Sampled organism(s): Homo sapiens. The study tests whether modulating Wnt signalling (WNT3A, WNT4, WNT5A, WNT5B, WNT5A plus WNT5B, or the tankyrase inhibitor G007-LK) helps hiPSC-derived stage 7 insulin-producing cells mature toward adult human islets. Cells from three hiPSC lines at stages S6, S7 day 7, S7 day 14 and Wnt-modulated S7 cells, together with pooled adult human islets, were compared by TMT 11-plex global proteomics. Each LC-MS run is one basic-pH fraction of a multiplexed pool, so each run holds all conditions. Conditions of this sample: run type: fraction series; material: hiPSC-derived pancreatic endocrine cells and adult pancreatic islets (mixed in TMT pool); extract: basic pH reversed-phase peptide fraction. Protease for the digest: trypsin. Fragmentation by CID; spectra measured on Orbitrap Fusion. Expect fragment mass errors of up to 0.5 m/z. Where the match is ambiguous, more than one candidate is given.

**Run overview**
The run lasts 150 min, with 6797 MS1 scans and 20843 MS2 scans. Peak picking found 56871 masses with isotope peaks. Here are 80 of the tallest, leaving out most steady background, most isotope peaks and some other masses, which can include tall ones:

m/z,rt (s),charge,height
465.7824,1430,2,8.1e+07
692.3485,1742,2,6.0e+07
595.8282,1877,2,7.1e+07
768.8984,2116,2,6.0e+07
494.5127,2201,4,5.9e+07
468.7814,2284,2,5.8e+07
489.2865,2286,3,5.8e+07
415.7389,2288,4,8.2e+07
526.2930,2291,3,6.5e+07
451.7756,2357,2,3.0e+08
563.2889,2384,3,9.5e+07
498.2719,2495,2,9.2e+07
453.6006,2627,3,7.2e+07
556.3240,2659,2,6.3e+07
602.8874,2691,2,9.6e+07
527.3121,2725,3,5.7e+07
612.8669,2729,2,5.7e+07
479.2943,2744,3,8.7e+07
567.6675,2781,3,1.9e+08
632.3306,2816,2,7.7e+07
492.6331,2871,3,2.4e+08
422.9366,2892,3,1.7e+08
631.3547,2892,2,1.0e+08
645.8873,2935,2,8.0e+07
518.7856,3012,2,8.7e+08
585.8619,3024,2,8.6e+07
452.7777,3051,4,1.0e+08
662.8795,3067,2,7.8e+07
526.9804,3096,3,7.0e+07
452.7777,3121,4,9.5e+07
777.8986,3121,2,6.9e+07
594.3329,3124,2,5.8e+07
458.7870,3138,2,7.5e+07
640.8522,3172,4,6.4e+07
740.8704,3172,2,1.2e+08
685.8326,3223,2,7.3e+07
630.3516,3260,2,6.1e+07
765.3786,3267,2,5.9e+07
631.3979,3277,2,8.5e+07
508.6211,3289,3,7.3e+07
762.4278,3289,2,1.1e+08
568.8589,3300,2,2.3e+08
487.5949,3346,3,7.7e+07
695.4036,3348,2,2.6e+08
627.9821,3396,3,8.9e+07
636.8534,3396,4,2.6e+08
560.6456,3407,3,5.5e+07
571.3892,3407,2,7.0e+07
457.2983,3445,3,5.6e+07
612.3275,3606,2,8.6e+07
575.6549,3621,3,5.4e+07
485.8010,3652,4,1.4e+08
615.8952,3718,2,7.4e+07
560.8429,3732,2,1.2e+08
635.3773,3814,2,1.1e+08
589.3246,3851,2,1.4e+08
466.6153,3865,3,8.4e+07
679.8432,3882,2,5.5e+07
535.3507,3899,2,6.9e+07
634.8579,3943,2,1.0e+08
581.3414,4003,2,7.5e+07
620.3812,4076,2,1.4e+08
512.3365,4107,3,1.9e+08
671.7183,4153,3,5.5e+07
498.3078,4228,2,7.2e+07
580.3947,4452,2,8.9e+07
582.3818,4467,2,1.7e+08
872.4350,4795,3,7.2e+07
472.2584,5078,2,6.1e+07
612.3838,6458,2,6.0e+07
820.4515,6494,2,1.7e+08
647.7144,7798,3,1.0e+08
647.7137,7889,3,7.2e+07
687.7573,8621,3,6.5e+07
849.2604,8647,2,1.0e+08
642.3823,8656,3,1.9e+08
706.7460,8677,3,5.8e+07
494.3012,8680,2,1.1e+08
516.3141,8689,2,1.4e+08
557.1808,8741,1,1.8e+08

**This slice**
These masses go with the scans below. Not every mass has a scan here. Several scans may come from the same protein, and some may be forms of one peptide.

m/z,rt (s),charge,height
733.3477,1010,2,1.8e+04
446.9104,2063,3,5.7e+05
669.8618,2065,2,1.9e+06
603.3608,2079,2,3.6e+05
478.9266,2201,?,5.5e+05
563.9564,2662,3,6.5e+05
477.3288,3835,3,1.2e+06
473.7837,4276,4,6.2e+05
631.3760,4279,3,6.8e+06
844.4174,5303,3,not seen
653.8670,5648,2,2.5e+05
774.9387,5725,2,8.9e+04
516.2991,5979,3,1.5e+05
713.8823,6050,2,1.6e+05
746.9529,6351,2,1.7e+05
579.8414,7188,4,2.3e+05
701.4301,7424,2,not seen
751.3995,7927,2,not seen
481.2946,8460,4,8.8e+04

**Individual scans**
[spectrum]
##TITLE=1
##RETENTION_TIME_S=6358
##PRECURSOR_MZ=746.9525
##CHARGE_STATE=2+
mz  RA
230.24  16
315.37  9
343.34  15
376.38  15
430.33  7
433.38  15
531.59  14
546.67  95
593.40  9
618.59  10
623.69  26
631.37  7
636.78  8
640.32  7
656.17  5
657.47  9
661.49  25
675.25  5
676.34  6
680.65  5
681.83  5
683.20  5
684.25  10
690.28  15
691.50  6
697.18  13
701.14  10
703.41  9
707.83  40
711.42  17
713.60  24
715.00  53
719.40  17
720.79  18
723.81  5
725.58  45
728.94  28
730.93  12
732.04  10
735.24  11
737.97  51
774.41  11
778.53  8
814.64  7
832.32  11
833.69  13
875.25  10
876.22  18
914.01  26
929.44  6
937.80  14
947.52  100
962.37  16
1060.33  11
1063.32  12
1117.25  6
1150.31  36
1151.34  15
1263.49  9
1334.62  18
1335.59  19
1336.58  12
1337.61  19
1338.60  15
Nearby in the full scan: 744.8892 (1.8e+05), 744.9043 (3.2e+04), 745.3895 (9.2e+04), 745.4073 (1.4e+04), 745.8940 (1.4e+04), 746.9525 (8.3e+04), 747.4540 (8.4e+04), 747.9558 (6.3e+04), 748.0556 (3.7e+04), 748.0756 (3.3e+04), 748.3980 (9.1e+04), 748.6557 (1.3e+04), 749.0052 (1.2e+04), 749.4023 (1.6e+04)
Putative peptide: [TMT6plex]-ISTSTLDLGK[TMT6plex] 99%
Source protein: Ubiquinone biosynthesis protein COQ4 homolog, mitochondrial (COQ4, Q9Y3A0)
Peaks accounted for:
947.52	b7
546.67	y3
737.97	prec-H2O++
1150.31	y9
661.49	y4
719.40	b5
962.37	y7
343.34	b1
1151.34	y9 isotope
376.38	y1
433.38	y2
531.59	b3
774.41	y5
618.59	b4
315.37	a1
430.33	b2
814.64	b6-H2O
929.44	b7-H2O

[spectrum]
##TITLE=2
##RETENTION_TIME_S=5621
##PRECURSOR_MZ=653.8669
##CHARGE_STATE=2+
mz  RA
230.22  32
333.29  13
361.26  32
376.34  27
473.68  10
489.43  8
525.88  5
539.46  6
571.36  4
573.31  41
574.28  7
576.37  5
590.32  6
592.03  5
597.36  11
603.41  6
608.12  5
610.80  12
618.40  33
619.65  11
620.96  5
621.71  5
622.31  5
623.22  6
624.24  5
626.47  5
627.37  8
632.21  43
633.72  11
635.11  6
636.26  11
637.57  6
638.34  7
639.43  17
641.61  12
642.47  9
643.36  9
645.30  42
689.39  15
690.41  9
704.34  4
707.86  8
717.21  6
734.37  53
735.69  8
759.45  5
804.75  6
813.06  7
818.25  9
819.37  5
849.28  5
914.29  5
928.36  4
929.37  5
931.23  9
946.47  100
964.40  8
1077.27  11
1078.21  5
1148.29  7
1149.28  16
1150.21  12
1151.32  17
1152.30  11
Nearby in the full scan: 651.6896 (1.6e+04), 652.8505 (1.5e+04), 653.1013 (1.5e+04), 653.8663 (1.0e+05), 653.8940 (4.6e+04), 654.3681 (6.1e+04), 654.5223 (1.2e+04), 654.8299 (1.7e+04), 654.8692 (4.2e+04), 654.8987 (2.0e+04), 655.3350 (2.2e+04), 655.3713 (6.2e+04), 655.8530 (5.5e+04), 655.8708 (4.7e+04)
Putative peptide: [TMT6plex]-MPDMNIK[TMT6plex] 99%
Source protein: Neuroblast differentiation-associated protein AHNAK (AHNAK, Q09666)
Peaks accounted for:
946.47	y6
734.37	y4
645.30	prec-H2O++
573.31	b3
361.26	b1
376.34	y1
333.29	a1
473.68	y6++
818.25	b5
489.43	y2
574.28	b3 isotope
603.41	y3
819.37	b5 isotope
704.34	b4

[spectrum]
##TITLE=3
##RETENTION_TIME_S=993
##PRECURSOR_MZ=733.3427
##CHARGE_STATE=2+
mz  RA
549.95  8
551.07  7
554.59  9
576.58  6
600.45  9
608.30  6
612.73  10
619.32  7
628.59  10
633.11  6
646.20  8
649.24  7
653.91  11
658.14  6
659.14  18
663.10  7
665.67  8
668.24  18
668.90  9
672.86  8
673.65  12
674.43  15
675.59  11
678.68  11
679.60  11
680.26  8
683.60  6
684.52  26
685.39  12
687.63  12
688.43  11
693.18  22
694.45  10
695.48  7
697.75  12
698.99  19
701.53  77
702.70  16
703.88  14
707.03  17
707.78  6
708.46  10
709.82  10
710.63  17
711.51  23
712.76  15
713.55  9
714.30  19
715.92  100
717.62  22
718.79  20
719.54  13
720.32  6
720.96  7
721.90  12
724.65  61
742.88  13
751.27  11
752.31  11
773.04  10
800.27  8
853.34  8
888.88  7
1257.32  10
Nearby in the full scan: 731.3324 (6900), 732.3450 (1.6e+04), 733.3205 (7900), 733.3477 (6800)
Putative peptide: unassigned

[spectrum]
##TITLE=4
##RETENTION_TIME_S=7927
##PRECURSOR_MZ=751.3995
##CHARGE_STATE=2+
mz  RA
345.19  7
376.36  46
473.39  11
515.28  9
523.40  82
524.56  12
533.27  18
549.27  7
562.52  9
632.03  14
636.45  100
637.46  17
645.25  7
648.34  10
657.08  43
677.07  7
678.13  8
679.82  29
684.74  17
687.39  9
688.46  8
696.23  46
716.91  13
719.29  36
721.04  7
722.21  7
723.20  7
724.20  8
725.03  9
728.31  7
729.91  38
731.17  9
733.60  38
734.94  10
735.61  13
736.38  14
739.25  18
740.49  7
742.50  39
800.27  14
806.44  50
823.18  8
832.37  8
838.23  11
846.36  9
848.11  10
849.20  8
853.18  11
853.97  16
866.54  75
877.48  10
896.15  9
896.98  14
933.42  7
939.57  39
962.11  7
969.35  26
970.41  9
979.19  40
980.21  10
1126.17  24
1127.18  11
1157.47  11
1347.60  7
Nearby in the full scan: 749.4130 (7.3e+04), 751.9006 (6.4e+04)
Putative peptide: [Acetyl]-M[Oxidation]TNQYGILFK[TMT6plex] 99%
Source protein: Superkiller complex protein 8 (SKIC8, Q9GZS3)
Peaks accounted for:
636.45	y3
523.40	y2
866.54	b7
806.44	y5
696.23	b5
376.36	y1
657.08	y9++
742.50	prec-H2O++
969.35	y6
533.27	b4
637.46	y3 isotope
736.38	b6-NH3
524.56	y2 isotope
515.28	b4-H2O
970.41	y6 isotope
678.13	b5-H2O
549.27	y7++

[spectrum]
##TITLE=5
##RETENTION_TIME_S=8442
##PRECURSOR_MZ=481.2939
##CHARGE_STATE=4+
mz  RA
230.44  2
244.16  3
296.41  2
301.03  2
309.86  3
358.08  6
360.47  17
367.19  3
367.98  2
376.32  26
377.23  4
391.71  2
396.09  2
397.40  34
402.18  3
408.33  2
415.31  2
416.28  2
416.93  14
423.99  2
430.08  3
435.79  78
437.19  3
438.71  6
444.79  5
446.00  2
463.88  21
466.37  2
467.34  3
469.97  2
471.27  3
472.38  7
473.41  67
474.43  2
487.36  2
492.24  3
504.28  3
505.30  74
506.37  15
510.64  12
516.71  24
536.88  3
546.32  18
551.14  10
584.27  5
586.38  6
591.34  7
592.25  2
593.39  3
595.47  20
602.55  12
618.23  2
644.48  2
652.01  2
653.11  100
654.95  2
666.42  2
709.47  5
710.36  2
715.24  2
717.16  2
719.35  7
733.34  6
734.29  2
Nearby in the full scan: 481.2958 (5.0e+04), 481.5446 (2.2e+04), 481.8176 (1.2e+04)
Putative peptide: [TMT6plex]-FDVQLK[TMT6plex]DLEK[TMT6plex] 99%
Source protein: Small ribosomal subunit protein uS8 (RPS15A, P62244)
Peaks accounted for:
653.11	b7++
505.30	y2
376.32	y1
595.47	b6++
546.32	y5++
360.47	b4++
506.37	y2 isotope
416.93	b5++
602.55	y6++
591.34	b3
719.35	b4
733.34	y4
709.47	b8++
492.24	b2
734.29	y4 isotope
592.25	b3 isotope

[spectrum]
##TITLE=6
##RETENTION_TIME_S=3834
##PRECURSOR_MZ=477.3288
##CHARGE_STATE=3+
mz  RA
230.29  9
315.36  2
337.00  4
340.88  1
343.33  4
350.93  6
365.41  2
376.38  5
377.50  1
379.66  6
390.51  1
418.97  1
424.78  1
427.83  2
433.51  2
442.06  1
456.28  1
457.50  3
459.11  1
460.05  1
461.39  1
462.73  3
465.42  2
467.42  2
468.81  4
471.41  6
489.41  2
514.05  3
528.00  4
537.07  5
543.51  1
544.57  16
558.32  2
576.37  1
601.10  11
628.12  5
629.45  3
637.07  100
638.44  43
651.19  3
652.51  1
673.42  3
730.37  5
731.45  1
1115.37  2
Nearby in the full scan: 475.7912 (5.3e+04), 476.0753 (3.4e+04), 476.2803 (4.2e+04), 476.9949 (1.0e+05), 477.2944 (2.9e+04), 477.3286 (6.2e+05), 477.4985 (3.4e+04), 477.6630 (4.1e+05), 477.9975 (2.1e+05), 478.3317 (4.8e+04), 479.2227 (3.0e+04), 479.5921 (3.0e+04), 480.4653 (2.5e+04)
Putative peptide: [TMT6plex]-LK[TMT6plex]GPSLK[TMT6plex] 99%
Source protein: Neuroblast differentiation-associated protein AHNAK (AHNAK, Q09666) (or a close relative)
Peaks accounted for:
544.57	y6++
350.93	b2++
376.38	y1
730.37	y5
528.00	b6++
343.33	b1
673.42	y4
489.41	y2
427.83	b4++
315.36	a1
731.45	y5 isotope
377.50	y1 isotope

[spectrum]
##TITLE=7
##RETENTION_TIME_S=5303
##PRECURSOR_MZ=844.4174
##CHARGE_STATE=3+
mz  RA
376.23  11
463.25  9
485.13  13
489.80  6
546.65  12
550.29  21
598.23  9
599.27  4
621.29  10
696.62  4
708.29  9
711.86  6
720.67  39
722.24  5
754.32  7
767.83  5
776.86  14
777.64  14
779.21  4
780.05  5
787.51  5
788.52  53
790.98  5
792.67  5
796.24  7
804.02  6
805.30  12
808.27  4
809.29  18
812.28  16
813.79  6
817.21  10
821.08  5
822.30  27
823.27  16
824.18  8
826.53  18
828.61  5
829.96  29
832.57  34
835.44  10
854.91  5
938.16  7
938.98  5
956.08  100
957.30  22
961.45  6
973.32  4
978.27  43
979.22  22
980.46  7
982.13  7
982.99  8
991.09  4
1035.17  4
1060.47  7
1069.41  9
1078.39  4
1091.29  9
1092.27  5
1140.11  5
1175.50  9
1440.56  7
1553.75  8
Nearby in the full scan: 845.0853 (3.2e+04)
Putative peptide: [TMT6plex]-M[Oxidation]EDTSFPSGGN[Deamidated]AIGVNSASSK[TMT6plex] 50%; or [TMT6plex]-M[Oxidation]EDTSFPSGGNAIGVN[Deamidated]SASSK[TMT6plex] 40%
The site of the modification is ambiguous.
Source protein: Protein enabled homolog (ENAH, Q8N8S7)
Peaks accounted for (first sequence):
956.08	y18++ or b17++
788.52	y15++
978.27	y8
720.67	b12++
822.30	y6
979.22	y8 isotope
550.29	y3
809.29	b5
823.27	y6 isotope
777.64	b13++
546.65	y9++
805.30	y6-NH3
376.23	y1
621.29	y4 or b3
1091.29	y9
463.25	y2
708.29	y5
1553.75	b13
1440.56	b12
711.86	b12-H2O++
961.45	y8-NH3
489.80	y8++
722.24	b4
1092.27	y9 isotope
696.62	y13++

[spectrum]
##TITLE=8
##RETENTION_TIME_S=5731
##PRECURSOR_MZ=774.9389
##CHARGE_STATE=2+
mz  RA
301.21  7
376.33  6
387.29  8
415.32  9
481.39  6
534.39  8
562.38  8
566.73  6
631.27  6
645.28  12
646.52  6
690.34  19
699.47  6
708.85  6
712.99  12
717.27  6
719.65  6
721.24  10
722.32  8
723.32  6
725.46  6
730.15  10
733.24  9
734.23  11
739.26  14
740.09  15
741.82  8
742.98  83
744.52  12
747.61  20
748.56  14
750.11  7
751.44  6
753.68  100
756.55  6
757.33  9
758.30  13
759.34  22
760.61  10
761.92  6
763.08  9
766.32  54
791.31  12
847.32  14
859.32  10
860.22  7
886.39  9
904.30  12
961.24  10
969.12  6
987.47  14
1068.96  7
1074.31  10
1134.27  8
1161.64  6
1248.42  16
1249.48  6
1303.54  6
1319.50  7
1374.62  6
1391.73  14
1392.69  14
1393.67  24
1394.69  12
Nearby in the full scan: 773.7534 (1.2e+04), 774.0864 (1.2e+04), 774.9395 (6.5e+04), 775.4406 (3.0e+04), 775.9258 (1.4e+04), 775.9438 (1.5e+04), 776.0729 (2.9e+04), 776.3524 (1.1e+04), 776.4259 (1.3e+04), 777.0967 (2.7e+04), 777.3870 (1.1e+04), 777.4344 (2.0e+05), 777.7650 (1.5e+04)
Putative peptide: [TMT6plex]-ANFQTIGLSAAAR 99%
Source protein: Intestinal-type alkaline phosphatase (ALPI, P09923)
Peaks accounted for:
690.34	b4
1248.42	y12
987.47	y10
758.30	y8
645.28	y7
904.30	b6
791.31	b5
859.32	y9
1074.31	b8
961.24	b7
886.39	b6-H2O
415.32	b2
534.39	a3
1134.27	y11
387.29	a2
562.38	b3
860.22	y9 isotope
301.21	b1
1249.48	y12 isotope
1303.54	b11
1161.64	b9
1374.62	b12

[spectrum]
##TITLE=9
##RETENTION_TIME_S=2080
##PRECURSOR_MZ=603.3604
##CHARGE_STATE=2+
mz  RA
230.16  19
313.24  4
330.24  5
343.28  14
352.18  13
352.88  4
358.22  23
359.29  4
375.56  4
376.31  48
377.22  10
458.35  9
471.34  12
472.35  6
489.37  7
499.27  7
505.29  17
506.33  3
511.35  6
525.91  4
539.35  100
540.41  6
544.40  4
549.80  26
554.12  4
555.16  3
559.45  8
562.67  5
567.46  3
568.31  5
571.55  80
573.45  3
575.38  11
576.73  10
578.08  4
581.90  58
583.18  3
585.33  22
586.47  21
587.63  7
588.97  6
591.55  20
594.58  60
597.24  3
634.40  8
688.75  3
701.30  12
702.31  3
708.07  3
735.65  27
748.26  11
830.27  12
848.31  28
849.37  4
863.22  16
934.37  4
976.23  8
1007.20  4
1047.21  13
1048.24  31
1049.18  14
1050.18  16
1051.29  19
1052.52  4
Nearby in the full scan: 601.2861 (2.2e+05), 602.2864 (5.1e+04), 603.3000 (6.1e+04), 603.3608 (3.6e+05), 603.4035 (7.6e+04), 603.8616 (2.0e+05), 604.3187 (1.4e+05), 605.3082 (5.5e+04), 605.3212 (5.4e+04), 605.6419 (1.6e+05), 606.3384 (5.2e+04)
Putative peptide: [TMT6plex]-AGEETLK[TMT6plex] 45%; or [TMT6plex]-LSAEAEK[TMT6plex] 15%
The evidence is split between these peptides.
Source protein: Probable JmjC domain-containing histone demethylation protein 2C (JMJD1C, Q15652), if the peptide is right
Peaks accounted for (first sequence):
594.58	prec-H2O++
376.31	y1
848.31	y5
358.22	b2 or y1-H2O
701.30	y4-H2O
471.34	y2-H2O
830.27	b6
377.22	y1 isotope
489.37	y2
330.24	a2
849.37	y5 isotope
573.45	y3-NH3

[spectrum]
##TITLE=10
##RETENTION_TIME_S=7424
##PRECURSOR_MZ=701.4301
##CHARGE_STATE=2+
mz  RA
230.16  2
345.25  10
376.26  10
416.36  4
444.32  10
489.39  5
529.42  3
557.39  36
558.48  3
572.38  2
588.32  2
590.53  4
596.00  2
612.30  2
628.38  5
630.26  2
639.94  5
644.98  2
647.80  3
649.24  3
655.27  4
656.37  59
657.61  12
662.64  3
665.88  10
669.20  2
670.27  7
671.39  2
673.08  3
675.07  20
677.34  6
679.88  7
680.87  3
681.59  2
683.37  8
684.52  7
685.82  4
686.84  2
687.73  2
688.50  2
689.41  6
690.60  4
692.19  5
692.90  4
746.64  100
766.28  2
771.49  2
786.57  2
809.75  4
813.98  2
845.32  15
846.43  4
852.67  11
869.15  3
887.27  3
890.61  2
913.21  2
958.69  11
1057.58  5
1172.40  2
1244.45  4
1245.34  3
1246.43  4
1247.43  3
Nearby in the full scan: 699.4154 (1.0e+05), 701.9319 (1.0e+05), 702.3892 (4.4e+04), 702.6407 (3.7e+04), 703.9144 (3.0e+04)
Putative peptide: [TMT6plex]-DVLVPC[Carbamidomethyl]LK[TMT6plex] 99%
Source protein: Next to BRCA1 gene 1 protein (NBR1, Q14596)
Peaks accounted for:
746.64	y4
656.37	b4
557.39	b3
845.32	y5
958.69	y6
444.32	b2
345.25	b1
376.26	y1
1057.58	y7
489.39	y2
846.43	y5 isotope
416.36	a2
558.48	b3 isotope
649.24	y3

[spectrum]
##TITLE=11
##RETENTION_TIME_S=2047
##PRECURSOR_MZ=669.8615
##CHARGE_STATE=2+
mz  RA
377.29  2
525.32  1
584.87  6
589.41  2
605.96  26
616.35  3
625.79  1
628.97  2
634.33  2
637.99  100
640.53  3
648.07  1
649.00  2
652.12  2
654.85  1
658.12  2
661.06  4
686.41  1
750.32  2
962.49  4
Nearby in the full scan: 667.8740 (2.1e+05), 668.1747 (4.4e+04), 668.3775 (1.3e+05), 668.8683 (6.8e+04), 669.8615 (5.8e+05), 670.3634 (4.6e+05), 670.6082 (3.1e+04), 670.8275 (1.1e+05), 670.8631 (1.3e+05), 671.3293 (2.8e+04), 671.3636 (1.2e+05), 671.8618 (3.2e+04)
Putative peptide: [TMT6plex]-M[Oxidation]PDM[Oxidation]NIK[TMT6plex] 90%
Source protein: Neuroblast differentiation-associated protein AHNAK (AHNAK, Q09666)
Peaks accounted for:
661.06	prec-H2O++
962.49	y6
750.32	y4

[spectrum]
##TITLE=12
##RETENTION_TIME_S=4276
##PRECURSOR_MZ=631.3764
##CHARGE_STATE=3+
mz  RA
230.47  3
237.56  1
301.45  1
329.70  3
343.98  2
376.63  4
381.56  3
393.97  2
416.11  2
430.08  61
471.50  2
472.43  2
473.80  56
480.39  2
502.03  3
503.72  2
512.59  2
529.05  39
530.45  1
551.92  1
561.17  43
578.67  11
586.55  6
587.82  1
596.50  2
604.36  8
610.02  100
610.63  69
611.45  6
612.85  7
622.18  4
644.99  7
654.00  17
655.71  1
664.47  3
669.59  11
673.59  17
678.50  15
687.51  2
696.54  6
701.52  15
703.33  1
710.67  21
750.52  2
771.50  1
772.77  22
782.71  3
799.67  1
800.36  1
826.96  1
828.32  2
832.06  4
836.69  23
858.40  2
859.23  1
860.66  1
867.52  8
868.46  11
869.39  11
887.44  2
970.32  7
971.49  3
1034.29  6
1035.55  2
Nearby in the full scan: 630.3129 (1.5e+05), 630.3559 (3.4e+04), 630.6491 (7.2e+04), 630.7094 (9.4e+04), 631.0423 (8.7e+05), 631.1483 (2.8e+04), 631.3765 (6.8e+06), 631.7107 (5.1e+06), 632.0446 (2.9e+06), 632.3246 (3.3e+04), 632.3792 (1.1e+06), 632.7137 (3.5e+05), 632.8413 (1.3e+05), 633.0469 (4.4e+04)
Putative peptide: [TMT6plex]-VK[TMT6plex]GDM[Oxidation]DVSLPK[TMT6plex] 98%
Source protein: Neuroblast differentiation-associated protein AHNAK (AHNAK, Q09666)
Peaks accounted for:
610.63	b7++
430.08	b4++
561.17	b6++
772.77	y5
710.67	b9++
673.59	y4
654.00	b8++
701.52	b9-H2O++
669.59	b2-NH3
644.99	b8-H2O++
586.55	y3
782.71	y10++

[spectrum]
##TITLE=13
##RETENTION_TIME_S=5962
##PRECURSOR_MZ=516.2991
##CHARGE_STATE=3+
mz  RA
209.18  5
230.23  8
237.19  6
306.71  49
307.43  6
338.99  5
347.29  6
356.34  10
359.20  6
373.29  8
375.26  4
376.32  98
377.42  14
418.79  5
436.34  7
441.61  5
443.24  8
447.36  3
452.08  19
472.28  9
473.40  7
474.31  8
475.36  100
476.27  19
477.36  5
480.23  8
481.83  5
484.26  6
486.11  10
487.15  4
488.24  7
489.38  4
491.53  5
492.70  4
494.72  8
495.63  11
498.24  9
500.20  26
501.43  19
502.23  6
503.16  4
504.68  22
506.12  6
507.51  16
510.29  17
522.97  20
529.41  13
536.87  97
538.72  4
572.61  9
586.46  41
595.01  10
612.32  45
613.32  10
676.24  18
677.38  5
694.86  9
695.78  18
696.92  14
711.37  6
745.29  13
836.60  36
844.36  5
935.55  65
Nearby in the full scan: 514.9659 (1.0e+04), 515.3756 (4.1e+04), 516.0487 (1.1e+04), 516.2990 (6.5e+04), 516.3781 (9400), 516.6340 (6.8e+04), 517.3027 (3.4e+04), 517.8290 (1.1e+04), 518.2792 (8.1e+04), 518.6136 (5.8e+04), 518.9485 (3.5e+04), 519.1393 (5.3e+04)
Putative peptide: [TMT6plex]-ELGFC[Carbamidomethyl]VHVK[TMT6plex] 99%
Source protein: Cyclin-L1 (CCNL1, Q9UK58) (or a close relative)
Peaks accounted for:
475.36	y2
376.32	y1
536.87	b7++
935.55	b6
306.71	y3++
612.32	y3
586.46	b8++
836.60	b5
476.27	y2 isotope
676.24	b4
377.42	y1 isotope
529.41	b3
613.32	y3 isotope
356.34	y4++
595.01	y8++
472.28	b2
436.34	y5++
711.37	y4
418.79	b5++
677.38	b4 isotope

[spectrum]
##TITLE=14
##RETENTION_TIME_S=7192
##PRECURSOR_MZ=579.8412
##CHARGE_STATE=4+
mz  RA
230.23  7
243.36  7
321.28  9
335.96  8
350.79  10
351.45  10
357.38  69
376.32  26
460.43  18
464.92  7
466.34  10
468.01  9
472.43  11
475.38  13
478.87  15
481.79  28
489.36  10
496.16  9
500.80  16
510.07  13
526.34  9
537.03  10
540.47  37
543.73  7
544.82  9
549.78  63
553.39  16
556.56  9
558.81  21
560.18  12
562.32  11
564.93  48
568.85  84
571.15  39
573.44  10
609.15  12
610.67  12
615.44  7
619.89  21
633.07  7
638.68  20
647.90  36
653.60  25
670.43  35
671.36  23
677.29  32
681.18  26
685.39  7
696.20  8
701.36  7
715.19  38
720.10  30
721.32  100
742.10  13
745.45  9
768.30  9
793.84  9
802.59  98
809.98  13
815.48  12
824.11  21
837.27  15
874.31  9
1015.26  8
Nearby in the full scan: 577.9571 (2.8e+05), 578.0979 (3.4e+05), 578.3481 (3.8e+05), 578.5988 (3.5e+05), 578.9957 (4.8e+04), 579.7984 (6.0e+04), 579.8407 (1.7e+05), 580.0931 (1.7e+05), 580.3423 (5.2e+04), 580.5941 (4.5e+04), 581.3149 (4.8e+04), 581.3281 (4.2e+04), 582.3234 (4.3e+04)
Putative peptide: [TMT6plex]-VRLDNEK[TMT6plex]EGFPITAIR 99%
Source protein: Cyclin-dependent kinase 12 (CDK12, Q9NYV4) (or a close relative)
Peaks accounted for:
802.59	y12++
357.38	b4++
549.78	b10+++
715.19	b15+++
670.43	y6
677.29	b14+++
481.79	b8+++
681.18	y10++
824.11	b10++
619.89	b12+++
460.43	y4
500.80	b9+++
478.87	b6++
573.44	y5
745.45	y11++
335.96	y6++
1015.26	b14++
243.36	b2++
685.39	a4

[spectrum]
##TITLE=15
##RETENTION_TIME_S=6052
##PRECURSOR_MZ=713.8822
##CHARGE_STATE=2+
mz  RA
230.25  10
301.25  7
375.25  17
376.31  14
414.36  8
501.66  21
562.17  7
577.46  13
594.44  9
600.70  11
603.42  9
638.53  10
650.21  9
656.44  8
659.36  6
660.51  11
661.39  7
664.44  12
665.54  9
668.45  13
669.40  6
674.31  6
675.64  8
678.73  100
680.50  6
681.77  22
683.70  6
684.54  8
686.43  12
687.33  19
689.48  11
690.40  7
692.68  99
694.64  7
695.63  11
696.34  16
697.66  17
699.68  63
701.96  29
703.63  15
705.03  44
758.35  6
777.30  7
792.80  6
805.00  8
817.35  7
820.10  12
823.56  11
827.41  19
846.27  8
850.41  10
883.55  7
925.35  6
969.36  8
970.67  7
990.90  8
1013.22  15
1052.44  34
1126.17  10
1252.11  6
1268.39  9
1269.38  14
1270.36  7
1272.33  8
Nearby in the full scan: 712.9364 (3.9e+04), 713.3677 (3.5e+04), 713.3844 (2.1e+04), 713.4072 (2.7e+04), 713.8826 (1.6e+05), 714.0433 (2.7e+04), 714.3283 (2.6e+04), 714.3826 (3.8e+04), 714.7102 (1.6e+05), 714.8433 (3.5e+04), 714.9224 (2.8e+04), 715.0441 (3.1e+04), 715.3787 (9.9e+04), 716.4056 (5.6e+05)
Putative peptide: [TMT6plex]-AIYSLC[Carbamidomethyl]DLSR 90%
Source protein: General transcription factor 3C polypeptide 3 (GTF3C3, Q9Y5Q9)
Peaks accounted for:
705.03	prec-H2O++
1052.44	b7
375.25	y3
577.46	b3
664.44	b4
850.41	y7
650.21	y5
414.36	b2
777.30	b5
301.25	b1

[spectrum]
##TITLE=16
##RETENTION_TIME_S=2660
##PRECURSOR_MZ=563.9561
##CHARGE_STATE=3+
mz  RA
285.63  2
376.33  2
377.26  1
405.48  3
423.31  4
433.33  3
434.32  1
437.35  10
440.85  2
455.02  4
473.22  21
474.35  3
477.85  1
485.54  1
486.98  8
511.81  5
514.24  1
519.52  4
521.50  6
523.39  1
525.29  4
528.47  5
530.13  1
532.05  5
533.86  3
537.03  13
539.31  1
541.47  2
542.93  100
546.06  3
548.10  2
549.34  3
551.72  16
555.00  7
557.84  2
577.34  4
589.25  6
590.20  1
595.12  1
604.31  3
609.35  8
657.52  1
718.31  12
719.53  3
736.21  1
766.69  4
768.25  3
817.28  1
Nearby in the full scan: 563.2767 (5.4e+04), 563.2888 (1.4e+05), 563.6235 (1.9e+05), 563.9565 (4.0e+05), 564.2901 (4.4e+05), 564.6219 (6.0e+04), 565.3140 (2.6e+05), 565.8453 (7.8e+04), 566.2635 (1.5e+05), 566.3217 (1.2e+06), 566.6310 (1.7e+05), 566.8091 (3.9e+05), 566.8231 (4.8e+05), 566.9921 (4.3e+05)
Putative peptide: [TMT6plex]-M[Oxidation]PDM[Oxidation]HVNMPK[TMT6plex] 99%
Source protein: Neuroblast differentiation-associated protein AHNAK (AHNAK, Q09666)
Peaks accounted for:
473.22	y2
551.72	y7++
718.31	y4
437.35	b5++
609.35	b8++
589.25	b3
604.31	y3
590.20	b3 isotope

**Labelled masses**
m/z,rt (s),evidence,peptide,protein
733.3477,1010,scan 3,unassigned,-
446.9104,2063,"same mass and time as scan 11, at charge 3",[TMT6plex]-M[Oxidation]PDM[Oxidation]NIK[TMT6plex],AHNAK
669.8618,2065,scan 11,[TMT6plex]-M[Oxidation]PDM[Oxidation]NIK[TMT6plex],AHNAK
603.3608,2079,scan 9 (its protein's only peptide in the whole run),[TMT6plex]-AGEETLK[TMT6plex] (only a guess),"JMJD1C, if the peptide is right (rests on one peptide)"
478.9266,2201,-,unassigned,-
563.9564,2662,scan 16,[TMT6plex]-M[Oxidation]PDM[Oxidation]HVNMPK[TMT6plex],AHNAK
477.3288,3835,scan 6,[TMT6plex]-LK[TMT6plex]GPSLK[TMT6plex],AHNAK (or a close relative)
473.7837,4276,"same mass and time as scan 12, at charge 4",[TMT6plex]-VK[TMT6plex]GDM[Oxidation]DVSLPK[TMT6plex],AHNAK
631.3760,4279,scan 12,[TMT6plex]-VK[TMT6plex]GDM[Oxidation]DVSLPK[TMT6plex],AHNAK
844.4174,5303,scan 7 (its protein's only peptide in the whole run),[TMT6plex]-M[Oxidation]EDTSFPSGGN[Deamidated]AIGVNSASSK[TMT6plex] (site uncertain),ENAH (rests on one peptide)
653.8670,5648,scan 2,[TMT6plex]-MPDMNIK[TMT6plex],AHNAK
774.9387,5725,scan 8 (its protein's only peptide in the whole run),[TMT6plex]-ANFQTIGLSAAAR,ALPI (rests on one peptide)
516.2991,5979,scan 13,[TMT6plex]-ELGFC[Carbamidomethyl]VHVK[TMT6plex],CCNL1 (or a close relative)
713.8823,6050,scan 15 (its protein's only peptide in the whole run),[TMT6plex]-AIYSLC[Carbamidomethyl]DLSR,GTF3C3 (rests on one peptide)
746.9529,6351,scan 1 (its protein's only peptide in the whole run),[TMT6plex]-ISTSTLDLGK[TMT6plex],COQ4 (rests on one peptide)
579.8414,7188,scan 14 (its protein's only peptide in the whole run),[TMT6plex]-VRLDNEK[TMT6plex]EGFPITAIR,CDK12 (or a close relative) (rests on one peptide)
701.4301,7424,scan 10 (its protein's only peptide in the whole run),[TMT6plex]-DVLVPC[Carbamidomethyl]LK[TMT6plex],NBR1 (rests on one peptide)
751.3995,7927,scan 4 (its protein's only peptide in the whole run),[Acetyl]-M[Oxidation]TNQYGILFK[TMT6plex],SKIC8 (rests on one peptide)
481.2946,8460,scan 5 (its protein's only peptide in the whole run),[TMT6plex]-FDVQLK[TMT6plex]DLEK[TMT6plex],RPS15A (rests on one peptide)

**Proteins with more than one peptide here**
- Scans 2, 6, 11, 12 and 16: 4 peptides of Neuroblast differentiation-associated protein AHNAK (AHNAK, Q09666). These scans cover residues 3105-3115, 3283-3292, 3533-3539 and 5306-5312 of its 5890 residues. 1 of the peptides could also come from a close relative.